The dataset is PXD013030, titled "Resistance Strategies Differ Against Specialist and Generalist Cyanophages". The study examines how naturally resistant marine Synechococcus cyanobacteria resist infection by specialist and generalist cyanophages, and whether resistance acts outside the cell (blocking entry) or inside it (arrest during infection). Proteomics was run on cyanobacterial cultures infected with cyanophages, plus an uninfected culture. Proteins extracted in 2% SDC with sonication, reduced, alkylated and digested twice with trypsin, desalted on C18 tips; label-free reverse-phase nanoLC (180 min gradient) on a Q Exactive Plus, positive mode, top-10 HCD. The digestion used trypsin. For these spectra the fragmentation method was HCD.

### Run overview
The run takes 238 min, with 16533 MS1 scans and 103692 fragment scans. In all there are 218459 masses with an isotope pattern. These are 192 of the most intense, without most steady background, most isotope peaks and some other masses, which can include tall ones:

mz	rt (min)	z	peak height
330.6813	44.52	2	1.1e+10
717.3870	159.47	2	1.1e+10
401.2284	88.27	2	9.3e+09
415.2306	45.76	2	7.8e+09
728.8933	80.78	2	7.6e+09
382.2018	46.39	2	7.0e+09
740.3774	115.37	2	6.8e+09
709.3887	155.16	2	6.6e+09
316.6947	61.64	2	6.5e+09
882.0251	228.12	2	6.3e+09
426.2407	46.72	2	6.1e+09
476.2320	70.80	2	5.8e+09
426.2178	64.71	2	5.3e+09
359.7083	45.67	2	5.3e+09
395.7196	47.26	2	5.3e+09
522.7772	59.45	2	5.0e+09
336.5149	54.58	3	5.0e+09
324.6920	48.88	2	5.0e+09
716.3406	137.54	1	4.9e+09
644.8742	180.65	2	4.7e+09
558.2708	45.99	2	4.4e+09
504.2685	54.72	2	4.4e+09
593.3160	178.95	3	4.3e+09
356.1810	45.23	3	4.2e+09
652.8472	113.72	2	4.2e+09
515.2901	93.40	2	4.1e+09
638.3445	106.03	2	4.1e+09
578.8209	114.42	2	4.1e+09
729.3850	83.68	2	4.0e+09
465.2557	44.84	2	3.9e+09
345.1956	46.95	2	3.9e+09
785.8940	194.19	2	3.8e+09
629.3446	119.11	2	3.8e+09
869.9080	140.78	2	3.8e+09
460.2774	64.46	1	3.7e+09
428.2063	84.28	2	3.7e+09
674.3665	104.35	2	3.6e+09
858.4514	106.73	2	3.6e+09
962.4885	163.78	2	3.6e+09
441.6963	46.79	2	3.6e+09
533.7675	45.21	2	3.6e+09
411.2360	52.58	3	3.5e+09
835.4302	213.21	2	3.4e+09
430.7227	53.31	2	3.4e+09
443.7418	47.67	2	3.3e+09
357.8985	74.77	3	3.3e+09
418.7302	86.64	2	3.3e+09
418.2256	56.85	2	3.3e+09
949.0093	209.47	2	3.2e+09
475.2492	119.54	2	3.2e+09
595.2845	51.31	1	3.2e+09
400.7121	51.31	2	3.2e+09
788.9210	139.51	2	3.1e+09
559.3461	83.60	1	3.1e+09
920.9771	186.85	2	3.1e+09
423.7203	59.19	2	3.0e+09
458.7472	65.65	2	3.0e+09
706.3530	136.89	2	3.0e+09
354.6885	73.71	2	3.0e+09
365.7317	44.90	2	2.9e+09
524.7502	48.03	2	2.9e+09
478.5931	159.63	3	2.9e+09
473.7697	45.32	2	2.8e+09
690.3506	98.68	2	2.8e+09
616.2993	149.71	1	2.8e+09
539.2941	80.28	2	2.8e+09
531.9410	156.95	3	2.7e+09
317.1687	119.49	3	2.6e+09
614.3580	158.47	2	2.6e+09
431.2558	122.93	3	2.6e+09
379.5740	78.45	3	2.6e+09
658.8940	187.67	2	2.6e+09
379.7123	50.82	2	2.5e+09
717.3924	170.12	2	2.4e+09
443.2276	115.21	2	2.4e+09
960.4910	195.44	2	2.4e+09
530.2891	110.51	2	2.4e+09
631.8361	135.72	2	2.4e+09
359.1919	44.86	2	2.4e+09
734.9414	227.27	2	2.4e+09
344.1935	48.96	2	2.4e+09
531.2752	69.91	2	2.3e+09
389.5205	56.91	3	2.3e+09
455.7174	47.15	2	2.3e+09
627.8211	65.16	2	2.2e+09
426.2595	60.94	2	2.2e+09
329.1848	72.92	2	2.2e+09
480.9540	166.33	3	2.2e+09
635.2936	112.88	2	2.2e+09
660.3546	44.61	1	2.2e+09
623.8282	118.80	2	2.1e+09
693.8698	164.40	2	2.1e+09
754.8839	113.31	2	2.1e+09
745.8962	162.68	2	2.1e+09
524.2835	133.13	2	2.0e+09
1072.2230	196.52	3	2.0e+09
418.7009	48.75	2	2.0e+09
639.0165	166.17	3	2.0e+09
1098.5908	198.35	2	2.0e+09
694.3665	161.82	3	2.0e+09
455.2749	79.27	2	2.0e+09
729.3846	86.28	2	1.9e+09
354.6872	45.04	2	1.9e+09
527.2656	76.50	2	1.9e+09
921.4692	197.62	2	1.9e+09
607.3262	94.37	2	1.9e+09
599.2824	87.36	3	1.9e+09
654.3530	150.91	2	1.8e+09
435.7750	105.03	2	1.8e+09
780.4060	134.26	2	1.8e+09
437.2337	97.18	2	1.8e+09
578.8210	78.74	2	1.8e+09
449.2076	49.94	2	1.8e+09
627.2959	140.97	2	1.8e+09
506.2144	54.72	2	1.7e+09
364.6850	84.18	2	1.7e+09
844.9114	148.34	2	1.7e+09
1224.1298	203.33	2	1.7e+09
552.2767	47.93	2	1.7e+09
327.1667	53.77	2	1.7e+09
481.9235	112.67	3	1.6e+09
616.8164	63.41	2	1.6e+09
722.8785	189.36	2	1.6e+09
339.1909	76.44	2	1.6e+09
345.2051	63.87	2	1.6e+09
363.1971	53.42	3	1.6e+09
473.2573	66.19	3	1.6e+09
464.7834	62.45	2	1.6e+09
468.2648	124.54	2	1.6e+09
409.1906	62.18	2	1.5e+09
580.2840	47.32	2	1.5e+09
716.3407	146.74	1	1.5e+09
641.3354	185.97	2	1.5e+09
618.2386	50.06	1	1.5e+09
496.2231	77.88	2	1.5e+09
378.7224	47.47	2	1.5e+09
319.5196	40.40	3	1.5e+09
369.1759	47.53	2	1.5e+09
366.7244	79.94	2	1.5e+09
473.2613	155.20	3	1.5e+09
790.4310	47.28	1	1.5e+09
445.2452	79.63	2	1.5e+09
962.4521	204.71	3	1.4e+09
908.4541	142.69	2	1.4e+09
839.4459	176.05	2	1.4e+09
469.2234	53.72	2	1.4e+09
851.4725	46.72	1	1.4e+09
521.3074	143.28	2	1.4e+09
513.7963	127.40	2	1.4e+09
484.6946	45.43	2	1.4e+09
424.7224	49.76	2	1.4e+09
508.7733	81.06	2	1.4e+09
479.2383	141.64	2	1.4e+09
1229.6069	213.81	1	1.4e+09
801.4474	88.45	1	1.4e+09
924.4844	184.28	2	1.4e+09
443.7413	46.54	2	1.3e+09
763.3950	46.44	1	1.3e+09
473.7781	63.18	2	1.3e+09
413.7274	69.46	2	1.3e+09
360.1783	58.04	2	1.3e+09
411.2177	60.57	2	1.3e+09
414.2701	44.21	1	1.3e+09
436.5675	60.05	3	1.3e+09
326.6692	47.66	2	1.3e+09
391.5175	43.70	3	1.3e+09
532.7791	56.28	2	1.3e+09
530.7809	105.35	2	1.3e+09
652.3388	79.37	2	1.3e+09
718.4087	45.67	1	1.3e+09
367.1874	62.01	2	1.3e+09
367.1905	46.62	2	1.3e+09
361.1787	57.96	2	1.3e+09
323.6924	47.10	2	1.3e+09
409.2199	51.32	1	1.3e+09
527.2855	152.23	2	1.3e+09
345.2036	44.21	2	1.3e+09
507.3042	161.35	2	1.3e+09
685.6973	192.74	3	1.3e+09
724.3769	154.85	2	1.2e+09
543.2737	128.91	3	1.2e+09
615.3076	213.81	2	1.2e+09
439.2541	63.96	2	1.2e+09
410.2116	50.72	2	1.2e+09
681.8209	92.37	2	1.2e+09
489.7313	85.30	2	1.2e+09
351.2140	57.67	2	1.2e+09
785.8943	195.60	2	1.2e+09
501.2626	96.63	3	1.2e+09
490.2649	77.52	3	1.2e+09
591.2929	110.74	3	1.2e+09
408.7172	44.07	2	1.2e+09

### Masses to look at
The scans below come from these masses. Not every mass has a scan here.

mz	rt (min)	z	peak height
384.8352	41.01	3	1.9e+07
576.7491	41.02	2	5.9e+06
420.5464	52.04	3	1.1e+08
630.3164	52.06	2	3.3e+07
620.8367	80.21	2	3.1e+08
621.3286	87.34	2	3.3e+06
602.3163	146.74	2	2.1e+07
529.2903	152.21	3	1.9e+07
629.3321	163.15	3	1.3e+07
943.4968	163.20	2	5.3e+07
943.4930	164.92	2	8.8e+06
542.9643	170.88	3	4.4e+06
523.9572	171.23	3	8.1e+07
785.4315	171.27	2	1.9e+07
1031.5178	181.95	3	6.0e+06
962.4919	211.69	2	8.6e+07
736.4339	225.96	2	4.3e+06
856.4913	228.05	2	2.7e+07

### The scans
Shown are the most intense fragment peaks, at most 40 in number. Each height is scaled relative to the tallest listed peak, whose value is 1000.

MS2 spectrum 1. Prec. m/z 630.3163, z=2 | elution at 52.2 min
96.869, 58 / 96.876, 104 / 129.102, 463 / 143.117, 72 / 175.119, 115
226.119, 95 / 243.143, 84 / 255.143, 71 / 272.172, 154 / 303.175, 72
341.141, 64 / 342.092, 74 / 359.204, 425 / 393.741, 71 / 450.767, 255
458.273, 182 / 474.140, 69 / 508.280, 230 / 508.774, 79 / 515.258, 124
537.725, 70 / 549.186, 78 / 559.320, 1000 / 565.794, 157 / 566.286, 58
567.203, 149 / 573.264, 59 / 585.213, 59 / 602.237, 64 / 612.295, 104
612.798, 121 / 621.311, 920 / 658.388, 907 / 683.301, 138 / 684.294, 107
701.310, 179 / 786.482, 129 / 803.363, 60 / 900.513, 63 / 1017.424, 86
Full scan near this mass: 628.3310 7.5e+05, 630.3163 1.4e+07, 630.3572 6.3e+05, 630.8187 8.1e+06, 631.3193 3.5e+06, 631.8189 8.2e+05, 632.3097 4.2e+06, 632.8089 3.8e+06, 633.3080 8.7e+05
Ion assignments:
y1: 175.119
y2: 272.172
y3: 359.204
y4: 458.273
y5: 559.320
y6: 658.388
y7: 786.482
y7(2+): 393.741
y8(2+): 450.767
y9(2+): 508.280
y10(2+): 565.794
b5: 602.237
b6: 701.310
y2-NH3: 255.143
b3-H2O: 342.092
b5-NH3: 585.213
b6-H2O: 683.301
precursor-H2O(2+): 621.311
int NK: 243.143
Best match: EDDNKVTVSPR
Reliability: near certain
Could also be: none close

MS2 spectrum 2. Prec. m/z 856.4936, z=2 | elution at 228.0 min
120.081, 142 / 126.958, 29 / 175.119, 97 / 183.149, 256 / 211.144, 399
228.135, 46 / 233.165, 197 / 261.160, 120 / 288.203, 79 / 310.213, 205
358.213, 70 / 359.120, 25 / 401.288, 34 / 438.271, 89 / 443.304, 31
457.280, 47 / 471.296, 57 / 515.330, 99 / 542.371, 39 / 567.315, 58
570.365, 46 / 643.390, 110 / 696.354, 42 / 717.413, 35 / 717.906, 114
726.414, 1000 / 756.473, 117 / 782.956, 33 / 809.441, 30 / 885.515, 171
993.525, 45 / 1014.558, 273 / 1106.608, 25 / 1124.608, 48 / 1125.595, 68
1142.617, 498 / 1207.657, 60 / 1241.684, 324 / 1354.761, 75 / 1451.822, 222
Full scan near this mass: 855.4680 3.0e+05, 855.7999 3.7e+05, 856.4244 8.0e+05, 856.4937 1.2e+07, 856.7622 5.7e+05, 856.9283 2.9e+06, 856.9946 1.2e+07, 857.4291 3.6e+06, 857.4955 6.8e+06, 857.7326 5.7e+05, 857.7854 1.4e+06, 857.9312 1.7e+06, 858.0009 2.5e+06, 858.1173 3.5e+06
Ion assignments:
y1: 175.119
y2: 288.203
y3: 401.288
y4: 515.330
y5: 643.390
y6: 756.473
y7: 885.515
y8: 1014.558
y9: 1142.617
y10: 1241.684
y11: 1354.761
y12: 1451.822
y12(2+): 726.414
y13(2+): 782.956
b2: 261.160
b3: 358.213
b4: 471.296
b5: 570.365
y9-H2O: 1124.608
y9-NH3: 1125.595
y12-H2O(2+): 717.413
y12-NH3(2+): 717.906
a2: 233.165
a4: 443.304
a5: 542.371
int LP-CO: 183.149
int LP: 211.144
int VQ: 228.135
int PLV: 310.213
int PLVQ: 438.271
int PLVQE: 567.315
int PLVQEE: 696.354
immonium F: 120.081
Best match: FLPLVQEELQNLLR
Reliability: near certain
Could also be: none close

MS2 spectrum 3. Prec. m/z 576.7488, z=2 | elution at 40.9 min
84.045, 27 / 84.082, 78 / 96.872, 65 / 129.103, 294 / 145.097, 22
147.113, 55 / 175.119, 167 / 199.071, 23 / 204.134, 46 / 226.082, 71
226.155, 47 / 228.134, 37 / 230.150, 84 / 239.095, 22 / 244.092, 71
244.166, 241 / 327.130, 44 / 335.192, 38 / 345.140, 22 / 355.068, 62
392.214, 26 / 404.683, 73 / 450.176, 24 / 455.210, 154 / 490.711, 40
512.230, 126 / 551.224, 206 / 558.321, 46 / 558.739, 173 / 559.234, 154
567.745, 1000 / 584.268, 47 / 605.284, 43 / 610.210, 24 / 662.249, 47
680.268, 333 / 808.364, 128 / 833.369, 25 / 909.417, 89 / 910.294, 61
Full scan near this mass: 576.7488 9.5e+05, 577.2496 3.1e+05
Ion assignments:
y1: 175.119
y3: 450.176
y4: 551.224
y5: 680.268
y6: 808.364
y6(2+): 404.683
y7: 909.417
y7(2+): 455.210
y8(2+): 512.230
b2: 244.092
b3: 345.140
y5-H2O: 662.249
b2-H2O: 226.082
b3-H2O: 327.130
b5-H2O: 584.268
precursor-H2O(2+): 567.745
int TK: 230.150
immonium E-H2O: 84.045
immonium K-NH3: 84.082
Best match: ENTKETC[Carbamidomethyl]DR
Reliability: very likely
Could also be: none close

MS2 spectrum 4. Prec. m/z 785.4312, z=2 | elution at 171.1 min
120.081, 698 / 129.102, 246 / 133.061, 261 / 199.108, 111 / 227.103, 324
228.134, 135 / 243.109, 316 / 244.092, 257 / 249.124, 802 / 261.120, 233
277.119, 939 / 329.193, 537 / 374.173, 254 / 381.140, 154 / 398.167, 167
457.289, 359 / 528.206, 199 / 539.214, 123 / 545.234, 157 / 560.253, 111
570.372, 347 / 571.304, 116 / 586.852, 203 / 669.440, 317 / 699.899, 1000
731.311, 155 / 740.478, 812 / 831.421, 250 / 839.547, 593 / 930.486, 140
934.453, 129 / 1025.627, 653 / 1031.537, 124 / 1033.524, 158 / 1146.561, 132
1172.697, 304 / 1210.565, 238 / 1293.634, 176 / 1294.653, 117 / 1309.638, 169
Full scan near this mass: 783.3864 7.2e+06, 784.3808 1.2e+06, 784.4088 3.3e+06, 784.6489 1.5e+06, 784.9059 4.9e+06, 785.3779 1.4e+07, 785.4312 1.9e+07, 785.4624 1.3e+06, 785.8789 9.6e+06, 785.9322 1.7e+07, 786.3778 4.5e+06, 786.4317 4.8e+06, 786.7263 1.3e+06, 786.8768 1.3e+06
Ion assignments:
y3: 329.193
y4: 457.289
y5: 570.372
y6: 669.440
y7: 740.478
y8: 839.547
y9: 1025.627
y10: 1172.697
y10(2+): 586.852
y12(2+): 699.899
b4: 398.167
b5: 545.234
b6: 731.311
b4-NH3: 381.140
b5-NH3: 528.206
int PE-CO: 199.108
int PE: 227.103
int PEF: 374.173
int PEFW: 560.253
immonium F: 120.081
Best match: GNPEFWVAVIKPGR
Reliability: near certain
Could also be: none close
Another precursor seems to contribute: FEFDTVDKLDVQN, charge 2, m/z 785.38; its peaks: y1 133.061, y2 261.120, b2 277.119, b4 539.214, y7 831.421, y8 930.486, y9 1031.537, y10 1146.561, b10 1210.565, y11 1293.634, b11 1309.638

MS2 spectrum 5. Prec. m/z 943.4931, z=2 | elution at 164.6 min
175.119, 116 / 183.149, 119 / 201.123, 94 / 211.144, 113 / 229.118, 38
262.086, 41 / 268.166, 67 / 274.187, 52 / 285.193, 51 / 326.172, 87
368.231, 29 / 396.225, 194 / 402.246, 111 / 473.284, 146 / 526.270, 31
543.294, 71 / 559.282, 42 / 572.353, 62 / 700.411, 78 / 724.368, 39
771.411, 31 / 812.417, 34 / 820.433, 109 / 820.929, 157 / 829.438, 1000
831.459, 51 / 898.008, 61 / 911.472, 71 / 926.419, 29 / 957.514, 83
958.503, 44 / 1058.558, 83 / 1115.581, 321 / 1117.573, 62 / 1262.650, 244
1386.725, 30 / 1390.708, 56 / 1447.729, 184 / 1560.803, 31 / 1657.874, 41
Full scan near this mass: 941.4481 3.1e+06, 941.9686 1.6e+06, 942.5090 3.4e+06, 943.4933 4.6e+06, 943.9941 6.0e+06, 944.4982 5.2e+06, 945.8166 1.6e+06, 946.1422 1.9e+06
Ion assignments:
y1: 175.119
y2: 274.187
y4: 402.246
y5: 473.284
y6: 572.353
y7: 700.411
y9: 957.514
y10: 1058.558
y11: 1115.581
y12: 1262.650
y13: 1390.708
y14: 1447.729
y14(2+): 724.368
y15: 1560.803
y16: 1657.874
b2: 229.118
b3: 326.172
b7: 771.411
y16-H2O(2+): 820.433
y16-NH3(2+): 820.929
a2: 201.123
int IP-CO: 183.149
int IP: 211.144
int PLG: 268.166
int PLGQ: 396.225
int PLGQF: 543.294
Best match: DIPLGQFGTQEQVAGAVR
Reliability: near certain
Could also be: none close

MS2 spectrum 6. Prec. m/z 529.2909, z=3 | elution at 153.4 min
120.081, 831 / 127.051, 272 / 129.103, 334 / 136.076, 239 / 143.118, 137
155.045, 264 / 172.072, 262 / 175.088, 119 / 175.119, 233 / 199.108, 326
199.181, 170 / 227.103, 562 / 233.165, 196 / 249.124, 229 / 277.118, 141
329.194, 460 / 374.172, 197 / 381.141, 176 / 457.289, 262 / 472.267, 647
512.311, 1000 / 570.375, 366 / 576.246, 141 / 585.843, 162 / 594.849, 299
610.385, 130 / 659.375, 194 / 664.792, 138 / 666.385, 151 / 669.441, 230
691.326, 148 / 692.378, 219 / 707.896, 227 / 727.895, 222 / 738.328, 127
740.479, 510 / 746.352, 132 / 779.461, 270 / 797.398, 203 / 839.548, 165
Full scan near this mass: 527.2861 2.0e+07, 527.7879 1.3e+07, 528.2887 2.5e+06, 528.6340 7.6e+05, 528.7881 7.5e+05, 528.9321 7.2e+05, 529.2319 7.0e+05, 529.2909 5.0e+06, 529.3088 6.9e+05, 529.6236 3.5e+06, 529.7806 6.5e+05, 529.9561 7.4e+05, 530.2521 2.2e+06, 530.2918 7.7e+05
Relative to scan 4, the neutral mass is about 16.00 Da heavier. Shared peaks include scan 4's y3, y4, y5, y6, y7 and y8. Shifted by that mass, divided by the ion's charge: scan 4's y10(2+) to 594.849, y12(2+) to 707.896.
Ion assignments:
y1: 175.119
y3: 329.194
y4: 457.289
y5: 570.375
y6: 669.441
y7: 740.479
y8: 839.548
y10(2+): 594.849
y11(2+): 659.375
y12(2+): 707.896
y12(3+): 472.267
b2: 172.072
b2-NH3: 155.045
b4-NH3: 381.141
int PE-CO: 199.108
int PE: 227.103
int EF-CO: 249.124
int EF: 277.118
int PEF: 374.172
int PEFW[Oxidation]: 576.246
int PEFW[Oxidation]VA: 746.352
immonium F: 120.081
Best match: GNPEFW[Oxidation]VAVIKPGR
Reliability: likely
Could also be: none close

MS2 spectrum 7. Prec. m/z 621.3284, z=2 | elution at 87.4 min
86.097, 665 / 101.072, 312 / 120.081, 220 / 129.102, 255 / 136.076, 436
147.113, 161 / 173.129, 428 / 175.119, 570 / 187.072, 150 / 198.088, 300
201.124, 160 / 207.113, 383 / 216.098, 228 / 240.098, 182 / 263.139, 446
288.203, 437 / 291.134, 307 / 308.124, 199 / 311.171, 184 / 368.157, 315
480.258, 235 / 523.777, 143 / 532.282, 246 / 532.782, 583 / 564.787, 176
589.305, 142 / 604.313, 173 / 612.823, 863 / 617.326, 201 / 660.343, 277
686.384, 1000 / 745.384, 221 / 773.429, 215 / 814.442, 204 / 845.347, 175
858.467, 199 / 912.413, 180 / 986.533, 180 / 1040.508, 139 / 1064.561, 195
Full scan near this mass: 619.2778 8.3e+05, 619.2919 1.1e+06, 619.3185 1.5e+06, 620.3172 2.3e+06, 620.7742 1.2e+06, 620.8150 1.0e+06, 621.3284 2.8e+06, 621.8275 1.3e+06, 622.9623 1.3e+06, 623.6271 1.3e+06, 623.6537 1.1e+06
Ion assignments:
y1: 175.119
y6: 686.384
y7: 814.442
y11(2+): 564.787
precursor-NH3(2+): 612.823
immonium L/I: 86.097
immonium Q: 101.072
Best match: LGQ[Deamidated]GAQPTDVVR
Reliability: toss-up
Could also be: none close

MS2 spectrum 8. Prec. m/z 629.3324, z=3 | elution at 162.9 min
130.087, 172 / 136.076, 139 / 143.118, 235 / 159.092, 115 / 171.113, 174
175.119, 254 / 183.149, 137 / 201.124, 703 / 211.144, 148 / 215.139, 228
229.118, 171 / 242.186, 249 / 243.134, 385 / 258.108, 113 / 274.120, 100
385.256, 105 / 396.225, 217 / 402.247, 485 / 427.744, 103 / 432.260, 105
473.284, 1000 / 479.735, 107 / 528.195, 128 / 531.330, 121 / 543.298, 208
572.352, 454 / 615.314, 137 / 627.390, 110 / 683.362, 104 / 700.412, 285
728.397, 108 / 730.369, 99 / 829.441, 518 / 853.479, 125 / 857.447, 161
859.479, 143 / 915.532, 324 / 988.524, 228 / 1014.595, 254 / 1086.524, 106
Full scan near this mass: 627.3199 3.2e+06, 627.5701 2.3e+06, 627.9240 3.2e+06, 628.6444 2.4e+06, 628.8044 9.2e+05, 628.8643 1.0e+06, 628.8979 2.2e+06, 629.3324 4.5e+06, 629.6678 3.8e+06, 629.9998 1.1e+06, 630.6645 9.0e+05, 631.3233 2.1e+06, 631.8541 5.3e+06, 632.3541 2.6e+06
The same neutral mass as scan 5, in a different charge state, but 2 min earlier. Recurring here: that scan's b2, y1, y4, y5, y6 and y7.
Ion assignments:
y1: 175.119
y4: 402.247
y5: 473.284
y6: 572.352
y7: 700.412
b2: 229.118
a2: 201.124
int LG-CO: 143.118
int LG: 171.113
int IP-CO: 183.149
int IP: 211.144
int QE: 258.108
int PLGQ: 396.225
int PLGQF: 543.298
Best match: DIPLGQFGTQEQVAGAVR
Reliability: very likely
Could also be: none close

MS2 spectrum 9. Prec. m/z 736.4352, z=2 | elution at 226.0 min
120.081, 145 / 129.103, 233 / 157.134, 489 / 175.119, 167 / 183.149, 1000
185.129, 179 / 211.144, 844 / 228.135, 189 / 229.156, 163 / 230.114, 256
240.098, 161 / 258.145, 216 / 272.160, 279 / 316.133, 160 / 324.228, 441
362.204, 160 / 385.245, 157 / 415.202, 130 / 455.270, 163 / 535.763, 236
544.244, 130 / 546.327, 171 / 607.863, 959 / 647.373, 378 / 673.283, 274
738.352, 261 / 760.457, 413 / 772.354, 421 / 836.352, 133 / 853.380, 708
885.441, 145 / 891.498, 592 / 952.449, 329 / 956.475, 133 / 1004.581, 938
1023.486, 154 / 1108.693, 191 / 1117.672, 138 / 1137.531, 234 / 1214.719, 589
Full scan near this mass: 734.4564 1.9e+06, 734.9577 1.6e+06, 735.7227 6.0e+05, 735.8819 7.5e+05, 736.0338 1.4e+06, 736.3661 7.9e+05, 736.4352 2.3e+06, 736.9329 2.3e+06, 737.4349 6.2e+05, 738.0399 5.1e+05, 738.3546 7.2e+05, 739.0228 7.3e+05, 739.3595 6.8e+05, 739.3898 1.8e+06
Ion assignments:
y4: 362.204
y6: 546.327
y7: 647.373
y8: 760.457
y9: 891.498
y10: 1004.581
y11: 1117.672
y12: 1214.719
y12(2+): 607.863
b3: 258.145
y1-H2O: 129.103
int LGG: 228.135
int IPI: 324.228
int PILM: 455.270
Best match: SGIPILMLTALGGTK
Reliability: near certain
Could also be: none close

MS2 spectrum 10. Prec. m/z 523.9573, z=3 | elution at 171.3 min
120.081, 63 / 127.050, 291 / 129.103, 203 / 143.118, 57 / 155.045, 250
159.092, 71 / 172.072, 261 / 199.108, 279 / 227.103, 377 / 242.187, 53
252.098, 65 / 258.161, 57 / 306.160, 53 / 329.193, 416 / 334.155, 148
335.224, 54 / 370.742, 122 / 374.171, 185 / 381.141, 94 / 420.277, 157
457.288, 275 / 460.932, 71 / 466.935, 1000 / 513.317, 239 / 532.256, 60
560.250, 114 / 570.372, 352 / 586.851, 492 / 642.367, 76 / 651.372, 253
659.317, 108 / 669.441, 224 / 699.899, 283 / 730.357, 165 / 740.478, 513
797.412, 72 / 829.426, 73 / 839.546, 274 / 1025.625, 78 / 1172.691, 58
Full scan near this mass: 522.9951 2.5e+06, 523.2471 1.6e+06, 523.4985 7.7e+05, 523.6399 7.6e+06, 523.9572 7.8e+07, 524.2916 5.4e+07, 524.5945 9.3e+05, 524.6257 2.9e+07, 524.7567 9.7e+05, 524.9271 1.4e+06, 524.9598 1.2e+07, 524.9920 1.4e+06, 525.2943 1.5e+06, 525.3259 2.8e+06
Same neutral mass as scan 4, at another charge and at about the same time. Shared peaks include that scan's y5, y6, y7, y8, y9, y10, y10(2+) and y12(2+).
Ion assignments:
y3: 329.193
y4: 457.288
y5: 570.372
y6: 669.441
y6(2+): 335.224
y7: 740.478
y7(2+): 370.742
y8: 839.546
y8(2+): 420.277
y9: 1025.625
y9(2+): 513.317
y10: 1172.691
y10(2+): 586.851
y11(2+): 651.372
y12(2+): 699.899
y12(3+): 466.935
b2: 172.072
y11-H2O(2+): 642.367
b2-NH3: 155.045
b3-NH3: 252.098
b4-NH3: 381.141
int PE-CO: 199.108
int PE: 227.103
int IK: 242.187
int FW-CO: 306.160
int FW: 334.155
int PEF: 374.171
int PEFW: 560.250
int PEFWV: 659.317
int PEFWVA: 730.357
immonium F: 120.081
immonium W: 159.092
Best match: GNPEFWVAVIKPGR
Reliability: near certain
Could also be: none close

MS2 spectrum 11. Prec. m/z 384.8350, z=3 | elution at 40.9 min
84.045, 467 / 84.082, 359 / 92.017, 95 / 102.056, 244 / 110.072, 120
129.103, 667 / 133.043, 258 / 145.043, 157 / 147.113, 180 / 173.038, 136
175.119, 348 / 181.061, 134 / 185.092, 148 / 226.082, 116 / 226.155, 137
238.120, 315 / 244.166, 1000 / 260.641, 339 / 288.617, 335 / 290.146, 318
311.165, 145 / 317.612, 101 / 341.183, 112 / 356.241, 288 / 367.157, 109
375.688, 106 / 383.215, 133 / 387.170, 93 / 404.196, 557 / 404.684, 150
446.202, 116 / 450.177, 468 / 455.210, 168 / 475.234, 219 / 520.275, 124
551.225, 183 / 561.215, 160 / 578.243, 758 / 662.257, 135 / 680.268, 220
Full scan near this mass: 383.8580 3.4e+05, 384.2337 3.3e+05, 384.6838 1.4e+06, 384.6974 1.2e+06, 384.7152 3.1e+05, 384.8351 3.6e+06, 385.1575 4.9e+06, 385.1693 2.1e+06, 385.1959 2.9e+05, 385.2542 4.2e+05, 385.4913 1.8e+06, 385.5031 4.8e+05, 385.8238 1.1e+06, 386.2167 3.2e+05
Same neutral mass as scan 3, at another charge and at about the same time. The peaks in common include scan 3's y1, y3, y4, y5, y6(2+) and y7(2+).
Ion assignments:
y1: 175.119
y2: 290.146
y3: 450.177
y4: 551.225
y5: 680.268
y6(2+): 404.684
y7(2+): 455.210
y5-H2O: 662.257
y7-H2O(2+): 446.202
b2-H2O: 226.082
a1: 102.056
immonium E-H2O: 84.045
immonium K-NH3: 84.082
immonium C(cam): 133.043
Best match: ENTKETC[Carbamidomethyl]DR
Reliability: very likely
Could also be: none close

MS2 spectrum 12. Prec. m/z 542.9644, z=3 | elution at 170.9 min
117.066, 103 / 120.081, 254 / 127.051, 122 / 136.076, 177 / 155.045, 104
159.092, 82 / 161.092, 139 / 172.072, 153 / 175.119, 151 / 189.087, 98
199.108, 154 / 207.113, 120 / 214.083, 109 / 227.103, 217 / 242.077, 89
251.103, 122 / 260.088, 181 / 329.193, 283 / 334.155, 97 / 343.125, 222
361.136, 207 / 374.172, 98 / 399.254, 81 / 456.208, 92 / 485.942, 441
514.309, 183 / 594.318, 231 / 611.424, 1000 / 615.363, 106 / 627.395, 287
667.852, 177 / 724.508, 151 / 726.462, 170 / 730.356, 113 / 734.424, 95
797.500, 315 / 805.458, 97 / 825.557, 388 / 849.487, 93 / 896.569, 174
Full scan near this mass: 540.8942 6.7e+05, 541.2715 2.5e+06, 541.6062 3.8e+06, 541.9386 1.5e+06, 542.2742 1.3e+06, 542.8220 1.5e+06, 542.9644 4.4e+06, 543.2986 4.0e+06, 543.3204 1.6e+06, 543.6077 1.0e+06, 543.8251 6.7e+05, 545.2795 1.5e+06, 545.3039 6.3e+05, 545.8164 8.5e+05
Relative to scan 10, the neutral mass is about 57.02 Da heavier. The peaks in common include that scan's b2 and y3. Shifted by that mass, divided by the ion's charge: scan 10's y4 to 514.309, y5 to 627.395, y6 to 726.462, y7 to 797.500, y7(2+) to 399.254.
Ion assignments:
y1: 175.119
y3: 329.193
y4: 514.309
y5: 627.395
y6: 726.462
y7: 797.500
y7(2+): 399.254
y8: 896.569
y10(2+): 615.363
y12(3+): 485.942
b2: 172.072
b2-NH3: 155.045
int PEF: 374.172
int PEFWVA: 730.356
immonium F: 120.081
immonium W: 159.092
Best match: GNPEFWVAVIK[Carbamidomethyl]PGR
Reliability: very likely
Could also be: none close

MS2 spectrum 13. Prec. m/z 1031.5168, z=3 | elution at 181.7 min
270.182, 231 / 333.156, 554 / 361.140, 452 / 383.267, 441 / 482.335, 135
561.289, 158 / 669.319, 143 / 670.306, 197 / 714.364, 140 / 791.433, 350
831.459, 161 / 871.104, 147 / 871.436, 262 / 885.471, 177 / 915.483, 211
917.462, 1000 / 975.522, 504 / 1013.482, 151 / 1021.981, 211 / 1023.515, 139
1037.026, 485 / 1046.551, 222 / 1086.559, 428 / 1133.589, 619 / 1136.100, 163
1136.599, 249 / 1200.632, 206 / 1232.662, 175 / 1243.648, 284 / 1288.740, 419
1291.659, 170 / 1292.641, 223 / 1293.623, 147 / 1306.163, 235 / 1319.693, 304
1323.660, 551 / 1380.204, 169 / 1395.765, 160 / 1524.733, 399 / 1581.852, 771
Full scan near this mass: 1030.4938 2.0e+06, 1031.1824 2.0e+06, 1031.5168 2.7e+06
Ion assignments:
y17(2+): 915.483
y20(2+): 1037.026
y21(2+): 1086.559
y22(2+): 1136.100
y24(2+): 1243.648
y25(2+): 1323.660
y26(2+): 1380.204
b3: 333.156
y10-H2O: 1200.632
y25-CH4SO(2+): 1291.659
int VLG: 270.182
y22(2+) isotope: 1136.599
Best match: NAFIC[Carbamidomethyl]SQVVGADGAVLGVDRNPDM[Oxidation]LTLSR via the M+1 peak
Reliability: very likely
Could also be: none close

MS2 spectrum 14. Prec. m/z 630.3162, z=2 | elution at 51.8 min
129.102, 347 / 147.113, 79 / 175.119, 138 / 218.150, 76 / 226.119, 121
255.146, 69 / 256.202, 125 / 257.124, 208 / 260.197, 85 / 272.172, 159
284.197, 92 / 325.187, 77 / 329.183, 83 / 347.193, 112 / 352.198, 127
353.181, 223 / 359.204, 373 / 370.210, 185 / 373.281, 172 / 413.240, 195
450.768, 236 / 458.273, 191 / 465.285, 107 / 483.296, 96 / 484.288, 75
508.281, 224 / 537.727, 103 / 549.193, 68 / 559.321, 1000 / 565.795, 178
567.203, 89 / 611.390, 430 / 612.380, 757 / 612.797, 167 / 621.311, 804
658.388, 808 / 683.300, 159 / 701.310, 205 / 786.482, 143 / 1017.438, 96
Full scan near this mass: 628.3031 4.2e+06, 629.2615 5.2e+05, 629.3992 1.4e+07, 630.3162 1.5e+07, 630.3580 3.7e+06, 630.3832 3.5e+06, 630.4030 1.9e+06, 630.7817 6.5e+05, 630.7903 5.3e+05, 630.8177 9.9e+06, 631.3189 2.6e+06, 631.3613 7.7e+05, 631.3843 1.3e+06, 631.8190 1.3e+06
Same precursor as scan 1 and at about the same time. The peaks in common include scan 1's y3, y4, y5, y6, y7, y8(2+), y9(2+) and y10(2+).
Ion assignments:
y1: 175.119
y2: 272.172
y3: 359.204
y4: 458.273
y5: 559.321
y6: 658.388
y7: 786.482
y8(2+): 450.768
y9(2+): 508.281
y10(2+): 565.795
b6: 701.310
y2-NH3: 255.146
b6-H2O: 683.300
precursor-H2O(2+): 621.311
Best match: EDDNKVTVSPR
Reliability: near certain
Could also be: none close

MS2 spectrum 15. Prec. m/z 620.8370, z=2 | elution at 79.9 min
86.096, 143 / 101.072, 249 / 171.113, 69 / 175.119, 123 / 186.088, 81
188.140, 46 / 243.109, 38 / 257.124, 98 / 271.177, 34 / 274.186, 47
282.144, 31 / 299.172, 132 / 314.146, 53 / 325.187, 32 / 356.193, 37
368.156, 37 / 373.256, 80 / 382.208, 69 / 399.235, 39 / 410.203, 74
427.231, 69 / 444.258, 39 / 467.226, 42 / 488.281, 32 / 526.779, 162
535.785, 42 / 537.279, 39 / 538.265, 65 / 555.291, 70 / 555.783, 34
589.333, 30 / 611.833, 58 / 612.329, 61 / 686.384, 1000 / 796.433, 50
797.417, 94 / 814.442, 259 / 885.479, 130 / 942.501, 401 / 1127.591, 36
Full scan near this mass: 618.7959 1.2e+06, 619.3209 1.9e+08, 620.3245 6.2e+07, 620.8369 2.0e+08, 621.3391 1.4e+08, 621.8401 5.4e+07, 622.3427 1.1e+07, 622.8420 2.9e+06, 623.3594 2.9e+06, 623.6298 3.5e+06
Ion assignments:
y1: 175.119
y2: 274.186
y3: 373.256
y4: 488.281
y5: 589.333
y6: 686.384
y7: 814.442
y8: 885.479
y9: 942.501
y10(2+): 535.785
y11: 1127.591
b2: 171.113
b3: 299.172
b4: 356.193
b5: 427.231
b6: 555.291
y7-H2O: 796.433
y7-NH3: 797.417
y10-H2O(2+): 526.779
y11-NH3(2+): 555.783
b3-NH3: 282.144
b5-NH3: 410.203
b6-H2O: 537.279
b6-NH3: 538.265
a3: 271.177
a5: 399.235
precursor-H2O(2+): 611.833
precursor-NH3(2+): 612.329
int GQ: 186.088
int GQG: 243.109
int QGA: 257.124
int GQGA: 314.146
immonium L/I: 86.096
immonium Q: 101.072
Best match: LGQGAQPTDVVR
Reliability: near certain
Could also be: none close

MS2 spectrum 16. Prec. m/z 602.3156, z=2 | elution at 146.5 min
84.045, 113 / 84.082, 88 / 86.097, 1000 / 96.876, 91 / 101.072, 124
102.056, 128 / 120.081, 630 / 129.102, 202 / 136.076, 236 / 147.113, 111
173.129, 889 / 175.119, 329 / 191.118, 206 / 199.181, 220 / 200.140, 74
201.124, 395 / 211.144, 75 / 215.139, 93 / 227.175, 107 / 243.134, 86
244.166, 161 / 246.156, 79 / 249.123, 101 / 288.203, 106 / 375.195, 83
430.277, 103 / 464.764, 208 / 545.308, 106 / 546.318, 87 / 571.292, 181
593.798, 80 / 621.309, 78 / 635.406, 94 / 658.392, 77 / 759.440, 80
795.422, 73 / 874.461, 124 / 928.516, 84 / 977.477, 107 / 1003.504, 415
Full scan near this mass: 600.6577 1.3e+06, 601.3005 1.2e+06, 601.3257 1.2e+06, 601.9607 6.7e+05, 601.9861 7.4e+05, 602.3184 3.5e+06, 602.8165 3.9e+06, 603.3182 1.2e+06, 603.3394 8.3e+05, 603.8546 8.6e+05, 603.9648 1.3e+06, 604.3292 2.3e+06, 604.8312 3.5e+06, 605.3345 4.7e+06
Ion assignments:
y1: 175.119
y2: 246.156
y4: 430.277
y5: 545.308
y6: 658.392
y7: 759.440
y8: 874.461
y9: 1003.504
b2: 201.124
a2: 173.129
precursor-NH3(2+): 593.798
int TL: 215.139
immonium E-H2O: 84.045
immonium L/I: 86.097
immonium E: 102.056
Best match: TVEDTLDAIAR
Reliability: near certain
Could also be: none close

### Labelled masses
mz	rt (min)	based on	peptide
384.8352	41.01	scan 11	ENTKETC[Carbamidomethyl]DR
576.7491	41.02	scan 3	ENTKETC[Carbamidomethyl]DR
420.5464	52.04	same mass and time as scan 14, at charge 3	EDDNKVTVSPR
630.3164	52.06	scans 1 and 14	EDDNKVTVSPR
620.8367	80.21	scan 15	LGQGAQPTDVVR
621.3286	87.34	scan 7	LGQ[Deamidated]GAQPTDVVR (uncertain)
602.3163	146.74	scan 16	TVEDTLDAIAR
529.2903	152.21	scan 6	GNPEFW[Oxidation]VAVIKPGR (uncertain)
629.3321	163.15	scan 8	DIPLGQFGTQEQVAGAVR
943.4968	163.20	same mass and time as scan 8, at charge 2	DIPLGQFGTQEQVAGAVR
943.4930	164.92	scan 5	DIPLGQFGTQEQVAGAVR
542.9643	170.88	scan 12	GNPEFWVAVIK[Carbamidomethyl]PGR
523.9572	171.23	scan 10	GNPEFWVAVIKPGR
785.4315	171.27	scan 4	GNPEFWVAVIKPGR
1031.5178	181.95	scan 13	NAFIC[Carbamidomethyl]SQVVGADGAVLGVDRNPDM[Oxidation]LTLSR via the M+1 peak
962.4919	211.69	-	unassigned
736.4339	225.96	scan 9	SGIPILMLTALGGTK
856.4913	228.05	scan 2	FLPLVQEELQNLLR